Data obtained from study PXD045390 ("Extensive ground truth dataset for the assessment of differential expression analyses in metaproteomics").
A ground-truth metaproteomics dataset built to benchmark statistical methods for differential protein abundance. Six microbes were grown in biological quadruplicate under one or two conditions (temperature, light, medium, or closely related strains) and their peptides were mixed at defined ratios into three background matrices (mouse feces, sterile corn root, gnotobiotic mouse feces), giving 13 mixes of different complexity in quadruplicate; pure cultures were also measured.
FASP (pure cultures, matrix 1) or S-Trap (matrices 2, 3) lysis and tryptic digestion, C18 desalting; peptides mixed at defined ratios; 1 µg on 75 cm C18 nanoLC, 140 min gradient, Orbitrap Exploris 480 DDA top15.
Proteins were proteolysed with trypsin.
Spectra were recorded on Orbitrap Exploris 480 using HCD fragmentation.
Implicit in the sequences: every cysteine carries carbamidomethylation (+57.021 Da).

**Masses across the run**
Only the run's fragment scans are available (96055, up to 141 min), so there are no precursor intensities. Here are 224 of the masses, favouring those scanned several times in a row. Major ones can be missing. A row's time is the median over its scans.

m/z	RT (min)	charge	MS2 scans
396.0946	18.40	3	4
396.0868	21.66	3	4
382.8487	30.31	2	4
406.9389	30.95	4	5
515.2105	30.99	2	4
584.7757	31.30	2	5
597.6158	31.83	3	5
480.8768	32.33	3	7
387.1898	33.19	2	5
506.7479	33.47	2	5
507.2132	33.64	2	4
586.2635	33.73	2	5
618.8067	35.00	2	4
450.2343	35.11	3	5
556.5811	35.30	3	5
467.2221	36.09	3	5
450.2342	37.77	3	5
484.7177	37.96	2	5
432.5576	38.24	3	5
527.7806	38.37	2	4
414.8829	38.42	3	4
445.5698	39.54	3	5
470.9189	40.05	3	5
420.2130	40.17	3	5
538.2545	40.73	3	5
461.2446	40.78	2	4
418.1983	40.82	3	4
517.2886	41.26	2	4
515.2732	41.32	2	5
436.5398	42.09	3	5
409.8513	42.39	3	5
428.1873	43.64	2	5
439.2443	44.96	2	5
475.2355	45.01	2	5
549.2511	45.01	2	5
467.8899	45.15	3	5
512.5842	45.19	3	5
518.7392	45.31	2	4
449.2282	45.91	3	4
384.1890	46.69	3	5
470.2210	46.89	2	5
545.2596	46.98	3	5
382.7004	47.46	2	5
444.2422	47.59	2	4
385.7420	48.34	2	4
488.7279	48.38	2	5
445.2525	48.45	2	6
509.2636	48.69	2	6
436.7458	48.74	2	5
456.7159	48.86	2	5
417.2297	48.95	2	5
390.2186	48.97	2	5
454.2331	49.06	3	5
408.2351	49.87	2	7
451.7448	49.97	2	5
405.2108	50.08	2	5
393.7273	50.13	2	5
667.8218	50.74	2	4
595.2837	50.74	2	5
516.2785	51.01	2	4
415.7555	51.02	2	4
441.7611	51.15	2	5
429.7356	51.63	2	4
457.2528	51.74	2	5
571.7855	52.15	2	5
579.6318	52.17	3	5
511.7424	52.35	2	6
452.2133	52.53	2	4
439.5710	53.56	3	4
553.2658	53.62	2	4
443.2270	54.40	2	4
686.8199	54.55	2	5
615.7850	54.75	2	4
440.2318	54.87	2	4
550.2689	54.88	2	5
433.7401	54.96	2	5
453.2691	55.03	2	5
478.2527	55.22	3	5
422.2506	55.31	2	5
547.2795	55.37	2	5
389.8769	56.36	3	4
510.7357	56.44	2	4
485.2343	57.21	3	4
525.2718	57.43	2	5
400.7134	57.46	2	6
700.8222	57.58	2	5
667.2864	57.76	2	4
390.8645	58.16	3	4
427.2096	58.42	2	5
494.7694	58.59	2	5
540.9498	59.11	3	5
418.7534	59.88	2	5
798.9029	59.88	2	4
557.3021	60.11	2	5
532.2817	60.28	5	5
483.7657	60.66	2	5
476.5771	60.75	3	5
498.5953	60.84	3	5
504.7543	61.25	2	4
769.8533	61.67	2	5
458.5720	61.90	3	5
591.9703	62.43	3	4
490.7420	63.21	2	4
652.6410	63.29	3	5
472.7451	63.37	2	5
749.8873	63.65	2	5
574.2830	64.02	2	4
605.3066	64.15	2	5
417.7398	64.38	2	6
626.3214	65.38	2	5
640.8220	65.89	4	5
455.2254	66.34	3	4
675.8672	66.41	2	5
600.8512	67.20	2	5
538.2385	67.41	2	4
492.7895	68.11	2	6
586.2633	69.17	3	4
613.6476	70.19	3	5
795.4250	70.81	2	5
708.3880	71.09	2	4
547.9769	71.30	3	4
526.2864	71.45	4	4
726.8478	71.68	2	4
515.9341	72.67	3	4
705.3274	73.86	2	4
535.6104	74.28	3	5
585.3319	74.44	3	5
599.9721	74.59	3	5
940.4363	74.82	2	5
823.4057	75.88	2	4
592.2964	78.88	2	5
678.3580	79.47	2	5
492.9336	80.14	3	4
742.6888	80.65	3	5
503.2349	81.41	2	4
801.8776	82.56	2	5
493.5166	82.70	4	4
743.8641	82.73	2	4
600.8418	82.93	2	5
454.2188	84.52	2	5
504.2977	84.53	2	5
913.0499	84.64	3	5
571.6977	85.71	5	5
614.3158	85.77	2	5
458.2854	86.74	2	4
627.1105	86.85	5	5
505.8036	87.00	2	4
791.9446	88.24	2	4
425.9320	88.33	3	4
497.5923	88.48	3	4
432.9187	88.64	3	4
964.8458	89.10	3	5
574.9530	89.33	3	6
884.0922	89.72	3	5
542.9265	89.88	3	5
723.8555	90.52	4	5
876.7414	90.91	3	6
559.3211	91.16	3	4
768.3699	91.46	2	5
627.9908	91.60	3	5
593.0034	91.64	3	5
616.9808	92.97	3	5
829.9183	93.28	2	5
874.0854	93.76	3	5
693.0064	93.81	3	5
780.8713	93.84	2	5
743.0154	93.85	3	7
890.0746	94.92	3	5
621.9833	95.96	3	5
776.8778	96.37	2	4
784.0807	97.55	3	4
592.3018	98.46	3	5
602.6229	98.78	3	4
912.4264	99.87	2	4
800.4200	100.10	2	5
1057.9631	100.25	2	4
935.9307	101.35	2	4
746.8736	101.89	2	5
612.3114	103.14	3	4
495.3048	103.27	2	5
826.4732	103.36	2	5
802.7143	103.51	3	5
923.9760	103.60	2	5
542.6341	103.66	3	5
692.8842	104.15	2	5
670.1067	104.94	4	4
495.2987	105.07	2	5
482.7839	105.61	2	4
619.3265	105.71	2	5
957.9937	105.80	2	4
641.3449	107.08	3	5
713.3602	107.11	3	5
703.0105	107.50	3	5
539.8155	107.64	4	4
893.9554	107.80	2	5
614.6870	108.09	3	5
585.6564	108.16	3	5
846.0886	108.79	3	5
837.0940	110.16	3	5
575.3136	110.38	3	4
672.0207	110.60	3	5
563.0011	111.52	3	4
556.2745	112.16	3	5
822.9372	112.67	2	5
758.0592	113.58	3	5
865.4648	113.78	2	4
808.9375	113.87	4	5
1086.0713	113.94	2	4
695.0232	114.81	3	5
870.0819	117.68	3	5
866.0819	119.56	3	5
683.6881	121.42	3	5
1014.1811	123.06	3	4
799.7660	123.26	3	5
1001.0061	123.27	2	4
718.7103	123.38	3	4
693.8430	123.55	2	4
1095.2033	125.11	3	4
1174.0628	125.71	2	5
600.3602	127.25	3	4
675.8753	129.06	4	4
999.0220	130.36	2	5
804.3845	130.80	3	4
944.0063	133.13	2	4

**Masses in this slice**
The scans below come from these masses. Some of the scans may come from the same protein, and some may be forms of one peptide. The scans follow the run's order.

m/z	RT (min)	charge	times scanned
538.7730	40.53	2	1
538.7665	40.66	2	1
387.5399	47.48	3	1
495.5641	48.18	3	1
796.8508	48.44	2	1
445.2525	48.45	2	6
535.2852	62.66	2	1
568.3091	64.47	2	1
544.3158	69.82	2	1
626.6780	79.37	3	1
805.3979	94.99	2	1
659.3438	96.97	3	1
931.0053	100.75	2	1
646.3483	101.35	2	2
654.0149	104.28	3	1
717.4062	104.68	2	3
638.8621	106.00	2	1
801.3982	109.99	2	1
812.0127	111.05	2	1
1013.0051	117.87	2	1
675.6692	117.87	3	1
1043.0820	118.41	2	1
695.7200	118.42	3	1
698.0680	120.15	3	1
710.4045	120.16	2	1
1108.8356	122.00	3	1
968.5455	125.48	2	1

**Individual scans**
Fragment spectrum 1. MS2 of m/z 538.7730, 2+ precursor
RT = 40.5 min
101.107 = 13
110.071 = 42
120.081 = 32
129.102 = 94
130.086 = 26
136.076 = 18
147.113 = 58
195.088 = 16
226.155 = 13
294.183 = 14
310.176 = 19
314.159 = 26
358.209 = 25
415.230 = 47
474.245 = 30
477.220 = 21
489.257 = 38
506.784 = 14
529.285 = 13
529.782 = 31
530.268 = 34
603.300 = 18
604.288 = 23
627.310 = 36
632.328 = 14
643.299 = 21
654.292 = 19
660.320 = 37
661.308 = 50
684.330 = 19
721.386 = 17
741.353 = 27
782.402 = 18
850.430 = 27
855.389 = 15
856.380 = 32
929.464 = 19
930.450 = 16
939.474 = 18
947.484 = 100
Peptide: HGVSDASIYK
Estimated confidence: 0.99
Assigned peaks:
147.113 y1 +K
310.176 y2 +Y
939.474 y9
195.088 b2 +HG
654.292 b7
930.450 b9 +IY
129.102 y1-H2O
130.086 y1-NH3
530.268 p-NH3^2
101.107 imm. K
110.071 imm. H
136.076 imm. Y
Probably co-isolated: KPEVQEAFK/2 at m/z 538.29, with b2 226.155, y2 294.183, y6 721.386, b7 782.402, y7 850.430, y8 947.484

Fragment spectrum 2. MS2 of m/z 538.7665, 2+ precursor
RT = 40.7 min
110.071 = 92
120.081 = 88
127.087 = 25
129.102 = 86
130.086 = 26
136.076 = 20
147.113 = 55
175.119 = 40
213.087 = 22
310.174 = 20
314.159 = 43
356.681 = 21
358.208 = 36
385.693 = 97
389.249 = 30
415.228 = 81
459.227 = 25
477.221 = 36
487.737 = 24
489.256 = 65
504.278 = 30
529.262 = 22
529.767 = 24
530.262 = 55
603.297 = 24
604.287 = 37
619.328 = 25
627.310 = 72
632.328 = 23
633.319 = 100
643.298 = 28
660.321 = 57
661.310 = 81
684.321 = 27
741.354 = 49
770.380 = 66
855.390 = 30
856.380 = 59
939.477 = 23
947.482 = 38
Peptide: TGFHEDTIR selected as M+1
Estimated confidence: 0.90
Assigned peaks:
175.119 y1 +R
389.249 y3 +TI
504.278 y4 +D
633.319 y5 +E
770.380 y6 +H
385.693 y6^2
459.227 y7^2 +F
487.737 y8^2 +G
529.262 p-H2O^2
110.071 imm. H
120.081 imm. F
529.767 p-H2O^2 isotope

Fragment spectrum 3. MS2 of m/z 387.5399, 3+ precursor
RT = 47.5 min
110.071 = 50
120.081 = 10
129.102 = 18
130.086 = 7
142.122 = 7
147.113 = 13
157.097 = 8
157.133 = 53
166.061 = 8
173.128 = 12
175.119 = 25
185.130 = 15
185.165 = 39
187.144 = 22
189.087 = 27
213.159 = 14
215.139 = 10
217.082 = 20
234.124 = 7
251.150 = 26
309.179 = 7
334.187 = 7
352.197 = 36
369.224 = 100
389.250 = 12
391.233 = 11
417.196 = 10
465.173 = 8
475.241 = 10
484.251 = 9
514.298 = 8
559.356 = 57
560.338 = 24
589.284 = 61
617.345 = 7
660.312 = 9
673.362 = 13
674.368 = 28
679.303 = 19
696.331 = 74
Peptide: LTLHPDDPPR
Estimated confidence: 0.99
Assigned peaks:
175.119 y1 +R
369.224 y3 +PP
484.251 y4 +D
696.331 y6 +PD
417.196 y7^2 +H
215.139 b2 +LT
352.197 y3-NH3
679.303 y6-NH3
187.144 a2
465.173 internal HPDD
110.071 imm. H

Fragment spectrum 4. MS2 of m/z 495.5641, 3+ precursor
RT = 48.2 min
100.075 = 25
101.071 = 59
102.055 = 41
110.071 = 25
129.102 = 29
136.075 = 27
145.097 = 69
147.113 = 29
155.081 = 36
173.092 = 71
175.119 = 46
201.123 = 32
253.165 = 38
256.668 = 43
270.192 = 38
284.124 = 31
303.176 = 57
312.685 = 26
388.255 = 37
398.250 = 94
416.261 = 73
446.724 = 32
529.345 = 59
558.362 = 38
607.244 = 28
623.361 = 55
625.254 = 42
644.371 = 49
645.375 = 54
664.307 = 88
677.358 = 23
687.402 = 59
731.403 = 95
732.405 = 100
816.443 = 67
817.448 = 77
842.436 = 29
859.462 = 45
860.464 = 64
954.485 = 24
Peptide: EHEAGTPVSELCR
Estimated confidence: 0.90
Assigned peaks:
175.119 y1 +R
664.307 y5
625.254 b6
607.244 b6-H2O
102.055 a1
110.071 imm. H
Probably co-isolated: LRQPQQSDLIQR/3 at m/z 494.61, with b2 270.192, y2 303.176, b3 398.250, y3 416.261, y4 529.345, b5 623.361, y5 644.371, y6 731.403, y7 859.462

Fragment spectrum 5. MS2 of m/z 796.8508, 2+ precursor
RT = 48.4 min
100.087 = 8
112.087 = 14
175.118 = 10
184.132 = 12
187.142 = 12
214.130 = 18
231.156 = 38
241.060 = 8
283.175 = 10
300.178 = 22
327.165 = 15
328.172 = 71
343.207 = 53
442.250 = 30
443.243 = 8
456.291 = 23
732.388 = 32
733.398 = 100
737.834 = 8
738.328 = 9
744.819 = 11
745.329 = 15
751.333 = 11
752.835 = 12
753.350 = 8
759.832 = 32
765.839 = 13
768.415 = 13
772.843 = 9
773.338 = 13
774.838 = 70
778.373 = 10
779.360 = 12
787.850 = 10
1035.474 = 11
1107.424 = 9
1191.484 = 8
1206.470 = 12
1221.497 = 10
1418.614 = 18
Peptide: not identified

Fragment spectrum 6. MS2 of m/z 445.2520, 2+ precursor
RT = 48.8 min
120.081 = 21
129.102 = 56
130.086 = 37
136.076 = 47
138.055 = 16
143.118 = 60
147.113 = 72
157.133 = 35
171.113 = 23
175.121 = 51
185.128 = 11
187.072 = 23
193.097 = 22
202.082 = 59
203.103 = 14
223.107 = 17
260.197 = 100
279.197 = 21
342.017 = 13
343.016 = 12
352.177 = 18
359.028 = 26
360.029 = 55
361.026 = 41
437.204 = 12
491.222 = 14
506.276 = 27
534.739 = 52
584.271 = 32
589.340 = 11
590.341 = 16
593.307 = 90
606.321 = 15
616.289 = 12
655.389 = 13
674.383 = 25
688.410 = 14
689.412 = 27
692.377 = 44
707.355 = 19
Peptide: no peptide assigned

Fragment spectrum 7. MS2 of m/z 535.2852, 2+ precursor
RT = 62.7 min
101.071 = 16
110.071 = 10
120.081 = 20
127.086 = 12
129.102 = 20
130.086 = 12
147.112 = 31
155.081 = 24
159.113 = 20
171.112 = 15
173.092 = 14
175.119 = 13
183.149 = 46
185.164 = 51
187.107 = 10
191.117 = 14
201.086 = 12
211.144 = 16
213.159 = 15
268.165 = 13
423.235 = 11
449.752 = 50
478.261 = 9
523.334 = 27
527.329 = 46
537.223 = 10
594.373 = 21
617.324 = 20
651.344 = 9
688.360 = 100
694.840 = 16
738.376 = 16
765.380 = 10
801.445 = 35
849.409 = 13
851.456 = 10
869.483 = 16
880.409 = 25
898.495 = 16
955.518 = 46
Peptide: AENDLPAIAR
Estimated confidence: 0.90
Assigned peaks:
175.119 y1 +R
527.329 y5
869.483 y8 +NDL
201.086 b2 +AE
173.092 a2
Probably co-isolated: IGPIADNLQK/2 at m/z 534.81, with y1 147.112, b2 171.112, b3 268.165, y5 617.324, y6 688.360, y7 801.445, y8 898.495, y9 955.518

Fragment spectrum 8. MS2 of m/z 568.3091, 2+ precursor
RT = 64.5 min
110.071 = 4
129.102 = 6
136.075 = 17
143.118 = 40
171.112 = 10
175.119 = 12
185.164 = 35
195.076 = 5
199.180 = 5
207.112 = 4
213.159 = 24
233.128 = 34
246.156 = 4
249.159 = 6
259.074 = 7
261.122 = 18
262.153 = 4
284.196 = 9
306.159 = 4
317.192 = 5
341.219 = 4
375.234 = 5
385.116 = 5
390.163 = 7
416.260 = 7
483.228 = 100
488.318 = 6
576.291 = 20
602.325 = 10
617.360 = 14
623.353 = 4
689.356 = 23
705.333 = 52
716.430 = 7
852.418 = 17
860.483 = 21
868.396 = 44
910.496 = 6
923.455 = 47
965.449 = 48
Peptide: LVAYSGIDAAR
Estimated confidence: 0.99
Assigned peaks:
175.119 y1 +R
246.156 y2 +A
317.192 y3 +A
602.325 y6 +GID
689.356 y7 +S
852.418 y8 +Y
923.455 y9 +A
213.159 b2 +LV
284.196 b3 +A
185.164 a2
136.075 imm. Y
Probably co-isolated: GIPYECGIAR/2 at m/z 568.28, with b2 171.112, y4 416.260, y5 576.291, y6 705.333, y7 868.396, y8 965.449

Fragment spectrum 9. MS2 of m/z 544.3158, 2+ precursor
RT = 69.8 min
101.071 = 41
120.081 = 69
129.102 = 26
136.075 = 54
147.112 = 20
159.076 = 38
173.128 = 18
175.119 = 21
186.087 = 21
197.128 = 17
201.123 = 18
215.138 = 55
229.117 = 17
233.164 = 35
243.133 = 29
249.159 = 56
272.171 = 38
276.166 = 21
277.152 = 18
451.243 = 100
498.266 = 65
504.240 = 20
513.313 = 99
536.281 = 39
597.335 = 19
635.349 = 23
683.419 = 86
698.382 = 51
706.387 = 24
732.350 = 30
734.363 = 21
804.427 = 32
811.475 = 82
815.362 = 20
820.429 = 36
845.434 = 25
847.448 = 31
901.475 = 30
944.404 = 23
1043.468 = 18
Peptide: LYQGLPVAAR
Estimated confidence: 0.80
Assigned peaks:
175.119 y1 +R
513.313 y5
683.419 y7 +GL
811.475 y8 +Q
277.152 b2 +LY
249.159 a2
101.071 imm. Q
136.075 imm. Y

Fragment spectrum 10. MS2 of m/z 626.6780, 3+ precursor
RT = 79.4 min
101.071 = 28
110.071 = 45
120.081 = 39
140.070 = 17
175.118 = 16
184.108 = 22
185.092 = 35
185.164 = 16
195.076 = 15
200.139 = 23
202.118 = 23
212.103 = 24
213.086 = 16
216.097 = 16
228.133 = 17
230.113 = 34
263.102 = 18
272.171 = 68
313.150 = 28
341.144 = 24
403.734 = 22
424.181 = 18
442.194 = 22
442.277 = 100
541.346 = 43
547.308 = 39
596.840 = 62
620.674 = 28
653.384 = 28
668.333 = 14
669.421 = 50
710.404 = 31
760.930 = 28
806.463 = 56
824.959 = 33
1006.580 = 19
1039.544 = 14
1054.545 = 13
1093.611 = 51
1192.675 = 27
Peptide: QTGATNIVSSLHQVPIGR
Estimated confidence: 0.99
Assigned peaks:
175.118 y1 +R
442.277 y4 +PIG
541.346 y5 +V
806.463 y7 +HQ
403.734 y7^2
1006.580 y9 +SL
1093.611 y10 +S
547.308 y10^2
1192.675 y11 +V
596.840 y11^2
653.384 y12^2 +I
710.404 y13^2 +N
760.930 y14^2 +T
824.959 y16^2 +GA
230.113 b2 +QT
212.103 b2-H2O
213.086 b2-NH3
341.144 b4-NH3
442.194 b5-NH3
668.333 b7-H2O
1054.545 b11-H2O
101.071 a1
202.118 a2
620.674 p-H2O^3
200.139 internal NI-CO
216.097 internal TN
228.133 internal NI
110.071 imm. H

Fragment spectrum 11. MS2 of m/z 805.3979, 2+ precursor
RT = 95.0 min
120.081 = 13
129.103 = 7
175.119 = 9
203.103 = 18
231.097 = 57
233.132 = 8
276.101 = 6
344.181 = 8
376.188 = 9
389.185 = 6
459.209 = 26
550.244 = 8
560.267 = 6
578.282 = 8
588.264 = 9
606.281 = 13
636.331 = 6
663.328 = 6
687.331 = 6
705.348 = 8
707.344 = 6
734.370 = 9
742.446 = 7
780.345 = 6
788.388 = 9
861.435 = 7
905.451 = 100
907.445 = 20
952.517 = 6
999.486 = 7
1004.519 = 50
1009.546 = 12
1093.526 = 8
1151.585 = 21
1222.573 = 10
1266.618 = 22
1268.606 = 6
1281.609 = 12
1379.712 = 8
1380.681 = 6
Peptide: TELDFVTPTGATAMR
Estimated confidence: 0.99
Assigned peaks:
175.119 y1 +R
707.344 y7
905.451 y9 +TP
1004.519 y10 +V
1151.585 y11 +F
1266.618 y12 +D
1379.712 y13 +L
231.097 b2 +TE
344.181 b3 +L
459.209 b4 +D
606.281 b5 +F
705.348 b6 +V
588.264 b5-H2O
687.331 b6-H2O
788.388 b7-H2O
203.103 a2
578.282 a5
376.188 internal LDF
120.081 imm. F

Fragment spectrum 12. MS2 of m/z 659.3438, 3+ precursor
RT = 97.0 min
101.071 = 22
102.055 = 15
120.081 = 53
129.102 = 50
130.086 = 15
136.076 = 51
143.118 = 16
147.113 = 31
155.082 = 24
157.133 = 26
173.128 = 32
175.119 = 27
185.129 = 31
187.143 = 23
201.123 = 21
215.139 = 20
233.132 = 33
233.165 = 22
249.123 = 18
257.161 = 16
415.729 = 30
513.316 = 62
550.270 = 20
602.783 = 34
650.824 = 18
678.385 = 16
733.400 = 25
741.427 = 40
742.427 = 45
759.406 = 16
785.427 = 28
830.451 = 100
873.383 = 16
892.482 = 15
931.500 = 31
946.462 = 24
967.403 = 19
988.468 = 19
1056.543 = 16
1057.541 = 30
Peptide: M(ox)LDDLDKVVTPGYPAIGR
Estimated confidence: 0.90
Assigned peaks:
175.119 y1 +R
513.316 y5
257.161 y5^2
733.400 y7 +GY
830.451 y8 +P
415.729 y8^2
931.500 y9 +T
946.462 b8
650.824 b12^2
233.132 a2
136.076 imm. Y

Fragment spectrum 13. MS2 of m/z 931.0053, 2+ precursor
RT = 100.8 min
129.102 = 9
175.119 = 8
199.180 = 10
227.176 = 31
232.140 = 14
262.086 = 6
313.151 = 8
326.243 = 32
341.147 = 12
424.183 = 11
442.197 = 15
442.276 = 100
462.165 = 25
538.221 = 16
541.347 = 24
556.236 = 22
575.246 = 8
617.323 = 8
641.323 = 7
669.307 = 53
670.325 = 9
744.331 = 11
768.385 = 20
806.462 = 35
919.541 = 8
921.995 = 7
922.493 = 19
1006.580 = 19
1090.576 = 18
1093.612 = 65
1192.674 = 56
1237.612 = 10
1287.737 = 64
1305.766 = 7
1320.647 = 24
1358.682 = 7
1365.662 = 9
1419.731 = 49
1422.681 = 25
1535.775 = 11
Compared with scan 10, this peptide measures about 17.02 Da lighter. Shared peaks include scan 10's y1, y4, y5, y7, y9, y10 and y11.
Peptide: (pyro)-QTGATNIVSSLHQVPIGR
Estimated confidence: 0.99
Assigned peaks:
175.119 y1 +R
232.140 y2 +G
442.276 y4 +PI
541.347 y5 +V
806.462 y7 +HQ
919.541 y8 +L
1006.580 y9 +S
1093.612 y10 +S
1192.674 y11 +V
1305.766 y12 +I
341.147 b4
442.197 b5 +T
556.236 b6 +N
768.385 b8 +IV
1320.647 b13
1419.731 b14 +V
1287.737 y12-H2O
424.183 b5-H2O
538.221 b6-H2O
313.151 a4
921.995 p-H2O^2
922.493 p-NH3^2

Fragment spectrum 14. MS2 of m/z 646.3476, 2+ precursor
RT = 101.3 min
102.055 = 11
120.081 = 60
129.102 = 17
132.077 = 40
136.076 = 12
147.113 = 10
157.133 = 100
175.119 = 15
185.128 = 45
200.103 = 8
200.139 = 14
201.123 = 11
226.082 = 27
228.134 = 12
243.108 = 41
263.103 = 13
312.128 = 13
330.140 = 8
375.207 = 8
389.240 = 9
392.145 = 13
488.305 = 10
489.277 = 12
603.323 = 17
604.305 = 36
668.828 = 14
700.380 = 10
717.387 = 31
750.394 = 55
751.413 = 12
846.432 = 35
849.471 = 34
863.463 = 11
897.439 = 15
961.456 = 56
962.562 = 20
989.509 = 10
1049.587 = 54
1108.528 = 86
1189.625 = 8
Peptide: NQSLVFDVLEK
Estimated confidence: 0.99
Assigned peaks:
147.113 y1 +K
389.240 y3 +LE
488.305 y4 +V
603.323 y5 +D
750.394 y6 +F
849.471 y7 +V
962.562 y8 +L
1049.587 y9 +S
243.108 b2 +NQ
330.140 b3 +S
129.102 y1-H2O
226.082 b2-NH3
312.128 b3-H2O
102.055 imm. E
120.081 imm. F
Probably co-isolated: AIFDEIDNSLR/2 at m/z 646.83, with y1 175.119, b2 185.128, y4 489.277, y5 604.305, y6 717.387, y7 846.432, y8 961.456, y9 1108.528

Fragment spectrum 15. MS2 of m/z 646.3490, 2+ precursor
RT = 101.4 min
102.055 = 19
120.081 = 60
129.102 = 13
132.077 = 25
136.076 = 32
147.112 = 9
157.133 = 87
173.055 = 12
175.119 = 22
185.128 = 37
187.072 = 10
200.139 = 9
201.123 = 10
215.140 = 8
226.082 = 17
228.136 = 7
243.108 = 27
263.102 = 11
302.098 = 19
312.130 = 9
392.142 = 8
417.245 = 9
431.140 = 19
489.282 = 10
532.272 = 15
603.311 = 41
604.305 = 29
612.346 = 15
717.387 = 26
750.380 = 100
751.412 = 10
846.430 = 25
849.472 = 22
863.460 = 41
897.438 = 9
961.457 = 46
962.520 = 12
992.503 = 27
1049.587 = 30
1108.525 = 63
Same precursor as scan 14 and at about the same time. Recurring here: scan 14's b2, y1, y7 and y9.
Peptide: NQSLVFDVLEK
Estimated confidence: 0.90
Assigned peaks:
147.112 y1 +K
849.472 y7
1049.587 y9 +SL
243.108 b2 +NQ
129.102 y1-H2O
226.082 b2-NH3
312.130 b3-H2O
102.055 imm. E
120.081 imm. F
Probably co-isolated: DGEELFADIER/2 at m/z 647.30, with b2 173.055, y1 175.119, b3 302.098, y3 417.245, b4 431.140, y4 532.272, y5 603.311, y6 750.380, y7 863.460, y8 992.503

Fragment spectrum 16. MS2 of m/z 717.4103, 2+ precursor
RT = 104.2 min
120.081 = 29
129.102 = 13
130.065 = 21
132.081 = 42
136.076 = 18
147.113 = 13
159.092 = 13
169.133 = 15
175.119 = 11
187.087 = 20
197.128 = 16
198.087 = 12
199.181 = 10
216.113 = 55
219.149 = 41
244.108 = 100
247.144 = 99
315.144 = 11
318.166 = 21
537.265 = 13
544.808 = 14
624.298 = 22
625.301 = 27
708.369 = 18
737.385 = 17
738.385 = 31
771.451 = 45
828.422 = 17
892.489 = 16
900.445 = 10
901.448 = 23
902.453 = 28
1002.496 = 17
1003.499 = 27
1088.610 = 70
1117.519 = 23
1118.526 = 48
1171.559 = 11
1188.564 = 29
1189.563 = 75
Peptide: VFVPVLAPHGVPTT
Estimated confidence: 0.70
Assigned peaks:
318.166 y3 +PTT
708.369 y7
892.489 y9 +LA
1088.610 y11 +PV
544.808 y11^2
247.144 b2 +VF
219.149 a2
120.081 imm. F

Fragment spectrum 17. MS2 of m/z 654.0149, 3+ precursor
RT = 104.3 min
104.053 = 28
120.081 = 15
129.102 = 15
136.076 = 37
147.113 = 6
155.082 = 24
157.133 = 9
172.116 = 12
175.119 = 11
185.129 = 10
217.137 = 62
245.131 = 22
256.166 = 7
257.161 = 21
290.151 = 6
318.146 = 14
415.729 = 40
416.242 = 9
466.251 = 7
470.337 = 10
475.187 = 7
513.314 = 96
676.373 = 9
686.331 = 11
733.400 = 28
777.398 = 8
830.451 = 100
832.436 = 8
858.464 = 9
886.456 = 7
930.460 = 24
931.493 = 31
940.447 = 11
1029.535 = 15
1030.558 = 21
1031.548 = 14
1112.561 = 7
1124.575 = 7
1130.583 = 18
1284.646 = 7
Against scan 12, the neutral mass is about 15.99 Da lighter. Shared peaks include scan 12's y1, y5, y5^2, y7, y8, y8^2 and y9. Shifted by that mass: scan 12's b8 to 930.460.
Peptide: MLDDLDKVVTPGYPAIGR
Estimated confidence: 0.99
Assigned peaks:
175.119 y1 +R
513.314 y5
257.161 y5^2
676.373 y6 +Y
733.400 y7 +G
830.451 y8 +P
415.729 y8^2
931.493 y9 +T
466.251 y9^2
1030.558 y10 +V
858.464 y16^2
245.131 b2 +ML
475.187 b4 +DD
930.460 b8
1029.535 b9 +V
1130.583 b10 +T
1284.646 b12 +PG
1112.561 b10-H2O
217.137 a2
155.082 internal PG
157.133 internal AI-CO
185.129 internal AI
318.146 internal PGY
104.053 imm. M
136.076 imm. Y

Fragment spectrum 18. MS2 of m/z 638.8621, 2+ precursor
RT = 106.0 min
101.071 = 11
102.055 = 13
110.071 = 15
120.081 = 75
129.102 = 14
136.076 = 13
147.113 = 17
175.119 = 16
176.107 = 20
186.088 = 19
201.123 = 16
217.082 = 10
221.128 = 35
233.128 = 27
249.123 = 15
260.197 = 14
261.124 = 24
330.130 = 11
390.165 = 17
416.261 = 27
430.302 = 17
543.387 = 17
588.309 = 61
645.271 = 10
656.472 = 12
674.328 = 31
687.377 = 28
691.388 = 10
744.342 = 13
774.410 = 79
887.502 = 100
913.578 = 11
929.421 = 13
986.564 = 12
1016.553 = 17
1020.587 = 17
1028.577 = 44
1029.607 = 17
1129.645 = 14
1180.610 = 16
Peptide: FTDEQIIGILK
Estimated confidence: 0.99
Assigned peaks:
147.113 y1 +K
260.197 y2 +L
430.302 y4 +GI
543.387 y5 +I
656.472 y6 +I
913.578 y8 +EQ
1129.645 y10 +TD
249.123 b2 +FT
129.102 y1-H2O
221.128 a2
101.071 imm. Q
102.055 imm. E
120.081 imm. F
Probably co-isolated: EAEVSEVGQVLSVGDGIAR/3 at m/z 639.00, with y1 175.119, b3 330.130, y4 416.261, y6 588.309, b6 645.271, y7 687.377, b7 744.342, y8 774.410, b9 929.421, y10 986.564

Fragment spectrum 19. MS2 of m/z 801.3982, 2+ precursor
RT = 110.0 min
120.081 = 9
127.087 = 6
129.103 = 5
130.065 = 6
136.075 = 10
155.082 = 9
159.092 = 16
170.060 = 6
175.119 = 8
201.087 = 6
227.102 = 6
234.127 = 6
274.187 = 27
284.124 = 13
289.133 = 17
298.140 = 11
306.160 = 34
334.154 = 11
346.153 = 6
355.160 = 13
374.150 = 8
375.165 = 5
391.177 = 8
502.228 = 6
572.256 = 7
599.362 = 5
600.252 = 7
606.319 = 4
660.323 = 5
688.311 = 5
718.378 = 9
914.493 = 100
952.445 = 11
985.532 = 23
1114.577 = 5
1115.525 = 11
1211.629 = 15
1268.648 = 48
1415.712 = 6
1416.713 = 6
Peptide: WFGPEAPVTLDDVR
Estimated confidence: 0.99
Assigned peaks:
175.119 y1 +R
274.187 y2 +V
718.378 y6
914.493 y8 +PV
985.532 y9 +A
1114.577 y10 +E
1211.629 y11 +P
606.319 y11^2
1268.648 y12 +G
1415.712 y13 +F
334.154 b2 +WF
391.177 b3 +G
688.311 b6 +PEA
306.160 a2
127.087 internal GP-CO
155.082 internal GP
201.087 internal EA
227.102 internal PE
284.124 internal GPE
298.140 internal PEA
355.160 internal GPEA
120.081 imm. F
159.092 imm. W
1416.713 y13 isotope

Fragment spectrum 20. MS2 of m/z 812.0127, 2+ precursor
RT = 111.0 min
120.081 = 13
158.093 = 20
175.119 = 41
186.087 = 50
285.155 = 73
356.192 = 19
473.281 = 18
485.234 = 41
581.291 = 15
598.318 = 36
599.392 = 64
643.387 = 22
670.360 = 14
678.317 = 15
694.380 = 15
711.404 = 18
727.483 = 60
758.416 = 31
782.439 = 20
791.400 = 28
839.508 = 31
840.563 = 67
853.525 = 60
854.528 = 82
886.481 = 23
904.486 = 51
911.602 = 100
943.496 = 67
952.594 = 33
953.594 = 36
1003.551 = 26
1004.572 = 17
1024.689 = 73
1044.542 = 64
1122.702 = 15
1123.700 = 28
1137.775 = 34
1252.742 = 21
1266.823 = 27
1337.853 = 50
Peptide: unassigned
Some peaks fit a peptide that may have been co-isolated: NAVAELLALKPTIIR/2 at m/z 811.50, with y1 175.119, b2 186.087, b3 285.155, b4 356.192, b5 485.234, b6 598.318, y5 599.392, b7 711.404, y6 727.483, b8 782.439, y7 840.563, y8 911.602, y9 1024.689, y10 1137.775, y11 1266.823, y12 1337.853

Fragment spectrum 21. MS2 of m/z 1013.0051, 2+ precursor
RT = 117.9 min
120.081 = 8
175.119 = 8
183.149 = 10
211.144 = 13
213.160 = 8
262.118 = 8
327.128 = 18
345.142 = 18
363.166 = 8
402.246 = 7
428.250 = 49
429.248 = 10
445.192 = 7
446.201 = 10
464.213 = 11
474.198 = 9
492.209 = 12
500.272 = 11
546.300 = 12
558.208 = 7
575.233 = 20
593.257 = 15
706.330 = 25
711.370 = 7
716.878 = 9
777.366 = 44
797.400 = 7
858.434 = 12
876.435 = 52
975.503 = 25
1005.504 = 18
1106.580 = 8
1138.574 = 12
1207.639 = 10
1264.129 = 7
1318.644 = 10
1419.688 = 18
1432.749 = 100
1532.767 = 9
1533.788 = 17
Peptide: ETNFTPGATAEALFFPPSK
Estimated confidence: 0.90
Assigned peaks:
428.250 y4
1106.580 y10
1207.639 y11 +T
1432.749 y14 +PGA
716.878 y14^2
1533.788 y15 +T
345.142 b3 +ETN
492.209 b4 +F
593.257 b5 +T
327.128 b3-H2O
474.198 b4-H2O
464.213 a4
262.118 internal NF
363.166 internal TNF
120.081 imm. F
Probably co-isolated: VLASEPAEGQGVAGQLLTDDLVVACGSGAVR/3 at m/z 1013.85, with y1 175.119, b2 213.160, y4 402.246, b5 500.272, y6 546.300, y7 706.330, y8 777.366, b8 797.400, y9 876.435, y10 975.503, b12 1138.574, y13 1318.644, y14 1419.688, y15 1532.767

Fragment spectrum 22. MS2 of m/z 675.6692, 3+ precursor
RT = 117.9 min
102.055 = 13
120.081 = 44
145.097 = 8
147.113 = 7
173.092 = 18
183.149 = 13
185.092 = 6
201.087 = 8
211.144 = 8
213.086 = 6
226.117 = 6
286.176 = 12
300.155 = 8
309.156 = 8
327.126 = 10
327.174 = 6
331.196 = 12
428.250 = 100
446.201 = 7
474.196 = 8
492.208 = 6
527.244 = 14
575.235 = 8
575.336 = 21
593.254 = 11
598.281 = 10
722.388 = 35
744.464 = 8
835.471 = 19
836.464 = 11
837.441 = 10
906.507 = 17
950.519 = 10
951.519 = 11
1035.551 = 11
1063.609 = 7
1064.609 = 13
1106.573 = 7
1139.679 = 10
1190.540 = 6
Same neutral mass as scan 21, at another charge and at about the same time. The peaks in common include that scan's b4, b5 and y4.
Peptide: ETNFTPGATAEALFFPPSK
Estimated confidence: 0.99
Assigned peaks:
147.113 y1 +K
331.196 y3 +PS
428.250 y4 +P
722.388 y6 +FF
835.471 y7 +L
906.507 y8 +A
1035.551 y9 +E
492.208 b4
593.254 b5 +T
1190.540 b12
213.086 b2-H2O
327.126 b3-H2O
474.196 b4-H2O
102.055 a1
145.097 internal AT-CO
173.092 internal AT
185.092 internal PS
201.087 internal AE
226.117 internal PGA
527.244 internal PGATAE
120.081 imm. F

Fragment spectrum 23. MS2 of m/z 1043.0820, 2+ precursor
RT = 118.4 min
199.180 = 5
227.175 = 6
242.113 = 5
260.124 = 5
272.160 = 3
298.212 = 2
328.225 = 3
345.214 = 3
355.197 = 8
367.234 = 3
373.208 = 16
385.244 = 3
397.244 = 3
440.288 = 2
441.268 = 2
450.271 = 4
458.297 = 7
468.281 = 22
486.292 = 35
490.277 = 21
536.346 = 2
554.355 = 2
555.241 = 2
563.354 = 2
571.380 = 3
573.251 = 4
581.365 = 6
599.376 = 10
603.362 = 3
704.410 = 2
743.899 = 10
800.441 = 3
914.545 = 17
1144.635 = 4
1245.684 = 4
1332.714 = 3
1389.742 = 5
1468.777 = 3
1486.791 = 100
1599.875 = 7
Peptide: IITSALPGSTTEPLTIPAFR
Estimated confidence: 0.99
Assigned peaks:
490.277 y4
603.362 y5 +I
704.410 y6 +T
914.545 y8 +PL
1144.635 y10 +TE
1245.684 y11 +T
1332.714 y12 +S
1389.742 y13 +G
1486.791 y14 +P
743.899 y14^2
1599.875 y15 +L
800.441 y15^2
227.175 b2 +II
328.225 b3 +T
486.292 b5 +SA
599.376 b6 +L
1468.777 y14-H2O
397.244 b4-H2O
468.281 b5-H2O
581.365 b6-H2O
199.180 a2
458.297 a5
571.380 a6
242.113 internal PGS
260.124 internal TSA
272.160 internal SAL
355.197 internal LPGS
373.208 internal ITSA
573.251 internal PGSTTE

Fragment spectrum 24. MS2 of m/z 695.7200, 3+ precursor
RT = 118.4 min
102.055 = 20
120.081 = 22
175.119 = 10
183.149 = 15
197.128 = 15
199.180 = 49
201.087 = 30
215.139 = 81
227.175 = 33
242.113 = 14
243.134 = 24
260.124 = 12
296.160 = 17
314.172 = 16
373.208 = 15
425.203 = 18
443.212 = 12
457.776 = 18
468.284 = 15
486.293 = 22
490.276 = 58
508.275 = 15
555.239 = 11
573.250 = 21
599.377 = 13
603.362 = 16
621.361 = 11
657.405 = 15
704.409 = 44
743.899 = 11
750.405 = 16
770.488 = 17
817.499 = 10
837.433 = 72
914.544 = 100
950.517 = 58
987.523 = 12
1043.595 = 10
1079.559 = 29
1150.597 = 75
Same neutral mass as scan 23, at another charge and at about the same time. The peaks in common include that scan's b2, b5, b6, y4, y5, y6, y8 and y14^2.
Peptide: IITSALPGSTTEPLTIPAFR
Estimated confidence: 0.90
Assigned peaks:
175.119 y1 +R
490.276 y4 +PAF
603.362 y5 +I
704.409 y6 +T
817.499 y7 +L
914.544 y8 +P
457.776 y8^2
1043.595 y9 +E
743.899 y14^2
227.175 b2 +II
486.293 b5 +TSA
599.377 b6 +L
468.284 b5-H2O
199.180 a2
197.128 internal IT-H2O
215.139 internal IT
242.113 internal PGS
260.124 internal TSA
373.208 internal ITSA
573.250 internal PGSTTE
102.055 imm. E
120.081 imm. F

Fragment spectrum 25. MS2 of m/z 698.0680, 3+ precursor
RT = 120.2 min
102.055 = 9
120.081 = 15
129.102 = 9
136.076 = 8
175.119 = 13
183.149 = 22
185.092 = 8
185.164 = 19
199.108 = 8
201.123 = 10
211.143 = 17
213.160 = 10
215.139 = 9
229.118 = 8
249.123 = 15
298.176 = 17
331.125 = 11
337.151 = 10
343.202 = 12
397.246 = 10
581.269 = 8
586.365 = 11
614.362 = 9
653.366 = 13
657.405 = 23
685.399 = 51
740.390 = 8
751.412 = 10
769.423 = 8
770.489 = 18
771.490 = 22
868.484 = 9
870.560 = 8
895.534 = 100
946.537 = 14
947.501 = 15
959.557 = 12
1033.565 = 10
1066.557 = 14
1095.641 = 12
Peptide: SPLVWSVVESIPIPDAVKR
Estimated confidence: 0.99
Assigned peaks:
175.119 y1 +R
685.399 y6
343.202 y6^2
895.534 y8 +PI
1095.641 y10 +SI
185.092 b2 +SP
298.176 b3 +L
397.246 b4 +V
769.423 b7 +WSV
868.484 b8 +V
751.412 b7-H2O
1066.557 b10-H2O
183.149 internal PL-CO
185.164 internal LV-CO
201.123 internal SI
211.143 internal PL
213.160 internal LV
229.118 internal VE
102.055 imm. E
Probably co-isolated: TNDIAGDGTTTATVLAQAIVR/3 at m/z 696.70, with b3 331.125, y5 586.365, y6 657.405, y7 770.489

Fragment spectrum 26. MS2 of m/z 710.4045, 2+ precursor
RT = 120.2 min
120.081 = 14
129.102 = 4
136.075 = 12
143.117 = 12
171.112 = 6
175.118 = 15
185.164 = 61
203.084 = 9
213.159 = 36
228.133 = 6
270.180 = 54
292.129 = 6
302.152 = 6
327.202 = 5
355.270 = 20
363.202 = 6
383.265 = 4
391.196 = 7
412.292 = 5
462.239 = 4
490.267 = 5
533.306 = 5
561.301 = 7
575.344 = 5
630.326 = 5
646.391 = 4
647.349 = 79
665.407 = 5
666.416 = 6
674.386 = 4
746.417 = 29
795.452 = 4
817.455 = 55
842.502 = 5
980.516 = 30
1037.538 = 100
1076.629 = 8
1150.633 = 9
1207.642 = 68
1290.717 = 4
Peptide: LVGLGYAVPFLDR
Estimated confidence: 0.50
Could also be: LVGIGYAVPFLDR, probability 0.50
Assigned peaks under the best match:
175.118 y1 +R
647.349 y5
746.417 y6 +V
817.455 y7 +A
980.516 y8 +Y
1037.538 y9 +G
1207.642 y11 +GL
213.159 b2 +LV
270.180 b3 +G
383.265 b4 +L
674.386 b7 +GYA
630.326 y5-NH3
185.164 a2
355.270 a4
646.391 a7
143.117 internal GL-CO
171.112 internal GL
228.133 internal GLG
292.129 internal GYA
327.202 internal VGLG
391.196 internal GLGY
120.081 imm. F
136.075 imm. Y

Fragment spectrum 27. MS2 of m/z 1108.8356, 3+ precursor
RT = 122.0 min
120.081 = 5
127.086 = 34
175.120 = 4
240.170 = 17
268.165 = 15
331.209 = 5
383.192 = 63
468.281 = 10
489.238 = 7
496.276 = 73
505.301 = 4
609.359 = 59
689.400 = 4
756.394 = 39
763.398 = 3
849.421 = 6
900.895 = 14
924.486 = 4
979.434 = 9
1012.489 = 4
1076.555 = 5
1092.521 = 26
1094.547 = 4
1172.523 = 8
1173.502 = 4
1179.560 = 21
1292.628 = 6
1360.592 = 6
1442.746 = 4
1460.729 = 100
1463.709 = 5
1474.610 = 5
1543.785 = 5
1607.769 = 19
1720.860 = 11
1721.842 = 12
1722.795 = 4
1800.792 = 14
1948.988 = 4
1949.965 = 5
Peptide: IASTADDYAALFDAVPSAANGMCYCTGSLGVR
Estimated confidence: 0.90
Assigned peaks:
175.120 y1 +R
331.209 y3 +GV
689.400 y7
849.421 y8 +C
1012.489 y9 +Y
1172.523 y10 +C
1360.592 y12 +GM
1474.610 y13 +N
1800.792 y17
900.895 y17^2
979.434 b10
1092.521 b11 +L
120.081 imm. F

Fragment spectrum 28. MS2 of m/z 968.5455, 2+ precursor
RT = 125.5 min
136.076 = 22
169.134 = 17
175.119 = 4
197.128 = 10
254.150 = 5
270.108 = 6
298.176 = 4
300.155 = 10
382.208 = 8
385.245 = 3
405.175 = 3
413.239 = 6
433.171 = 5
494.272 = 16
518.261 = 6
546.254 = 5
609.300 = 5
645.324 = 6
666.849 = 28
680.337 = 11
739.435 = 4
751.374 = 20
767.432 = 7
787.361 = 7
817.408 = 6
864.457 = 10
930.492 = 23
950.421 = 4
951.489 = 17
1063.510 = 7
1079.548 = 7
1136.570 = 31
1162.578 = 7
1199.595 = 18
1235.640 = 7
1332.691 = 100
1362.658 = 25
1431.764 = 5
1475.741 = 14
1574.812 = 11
Peptide: SPLVWSVVESIPIPDAVK
Estimated confidence: 0.60
Could also be: IGVHSGSVVGGVVGRRM(ox)PR, probability 0.10
Assigned peaks under the best match:
739.435 y7
298.176 b3 +SPL
Probably co-isolated: IGEIPSGLYPGDYLVPVGQSLAADYGVR/3 at m/z 969.50, with y1 175.119, b3 300.155, b4 413.239, y4 494.272, y5 609.300, y6 680.337, y7 751.374, b8 767.432, y8 864.457, b9 930.492, y9 951.489, y10 1079.548, y11 1136.570, b12 1199.595, y12 1235.640, y13 1332.691, b13 1362.658, y14 1431.764, b14 1475.741, b15 1574.812

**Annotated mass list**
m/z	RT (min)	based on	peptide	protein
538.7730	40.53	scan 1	HGVSDASIYK	Insertion element (Q1M6P3)
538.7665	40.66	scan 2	TGFHEDTIR selected as M+1	-
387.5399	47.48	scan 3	LTLHPDDPPR	uxuA
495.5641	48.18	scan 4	EHEAGTPVSELCR	Insertion element (Q1M6P3)
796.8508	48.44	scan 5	no label	-
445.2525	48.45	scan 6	no label	-
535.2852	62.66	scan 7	AENDLPAIAR	uxuA
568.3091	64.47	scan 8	LVAYSGIDAAR	uxuA
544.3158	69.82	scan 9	LYQGLPVAAR (uncertain)	Methyltransferase type 11 domain-containing protein (Q1MB57), if the peptide is right
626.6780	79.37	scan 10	QTGATNIVSSLHQVPIGR	uxuA
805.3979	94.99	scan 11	TELDFVTPTGATAMR	uxuA
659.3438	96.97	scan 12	M(ox)LDDLDKVVTPGYPAIGR	uxuA
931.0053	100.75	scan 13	(pyro)-QTGATNIVSSLHQVPIGR	uxuA
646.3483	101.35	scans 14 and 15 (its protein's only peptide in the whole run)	NQSLVFDVLEK	zur (rests on one peptide)
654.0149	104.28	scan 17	MLDDLDKVVTPGYPAIGR	uxuA
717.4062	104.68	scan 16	VFVPVLAPHGVPTT (uncertain)	Methyltransferase type 11 domain-containing protein (Q1MB57), if the peptide is right
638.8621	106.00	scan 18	FTDEQIIGILK	Insertion element (Q1M6P3)
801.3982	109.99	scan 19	WFGPEAPVTLDDVR	uxuA
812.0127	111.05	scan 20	no label	-
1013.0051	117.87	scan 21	ETNFTPGATAEALFFPPSK	Methyltransferase type 11 domain-containing protein (Q1MB57)
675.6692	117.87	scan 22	ETNFTPGATAEALFFPPSK	Methyltransferase type 11 domain-containing protein (Q1MB57)
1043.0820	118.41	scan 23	IITSALPGSTTEPLTIPAFR	uxuA
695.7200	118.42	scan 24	IITSALPGSTTEPLTIPAFR	uxuA
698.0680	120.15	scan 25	SPLVWSVVESIPIPDAVKR	uxuA
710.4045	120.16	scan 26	LVGLGYAVPFLDR (I or L uncertain)	Methyltransferase type 11 domain-containing protein (Q1MB57)
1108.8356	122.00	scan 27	IASTADDYAALFDAVPSAANGMCYCTGSLGVR	uxuA
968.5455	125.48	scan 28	SPLVWSVVESIPIPDAVK (uncertain)	uxuA, if the peptide is right

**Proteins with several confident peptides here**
- Scans 1, 4 and 18: 3 peptides of Insertion element (pRL110144, Q1M6P3, Rhizobium johnstonii). These scans cover residues 6-29 and 31-40 of its 88 residues.
- Scans 3, 7, 8, 10, 11, 12, 13, 17, 19, 23, 24, 25 and 27: 10 peptides of Mannonate dehydratase (uxuA, Q1M8L6, Rhizobium johnstonii). These scans cover residues 7-38, 60-78, 118-132, 181-200, 203-213, 236-245, 253-294 and 359-376 of its 395 residues. Scan 28 may belong here too.
- Scans 21, 22 and 26: 2 peptides of Methyltransferase type 11 domain-containing protein (RL4339, Q1MB57, Rhizobium johnstonii). These scans cover residues 40-52 and 164-182 of its 258 residues. Scans 9 and 16 may belong here too.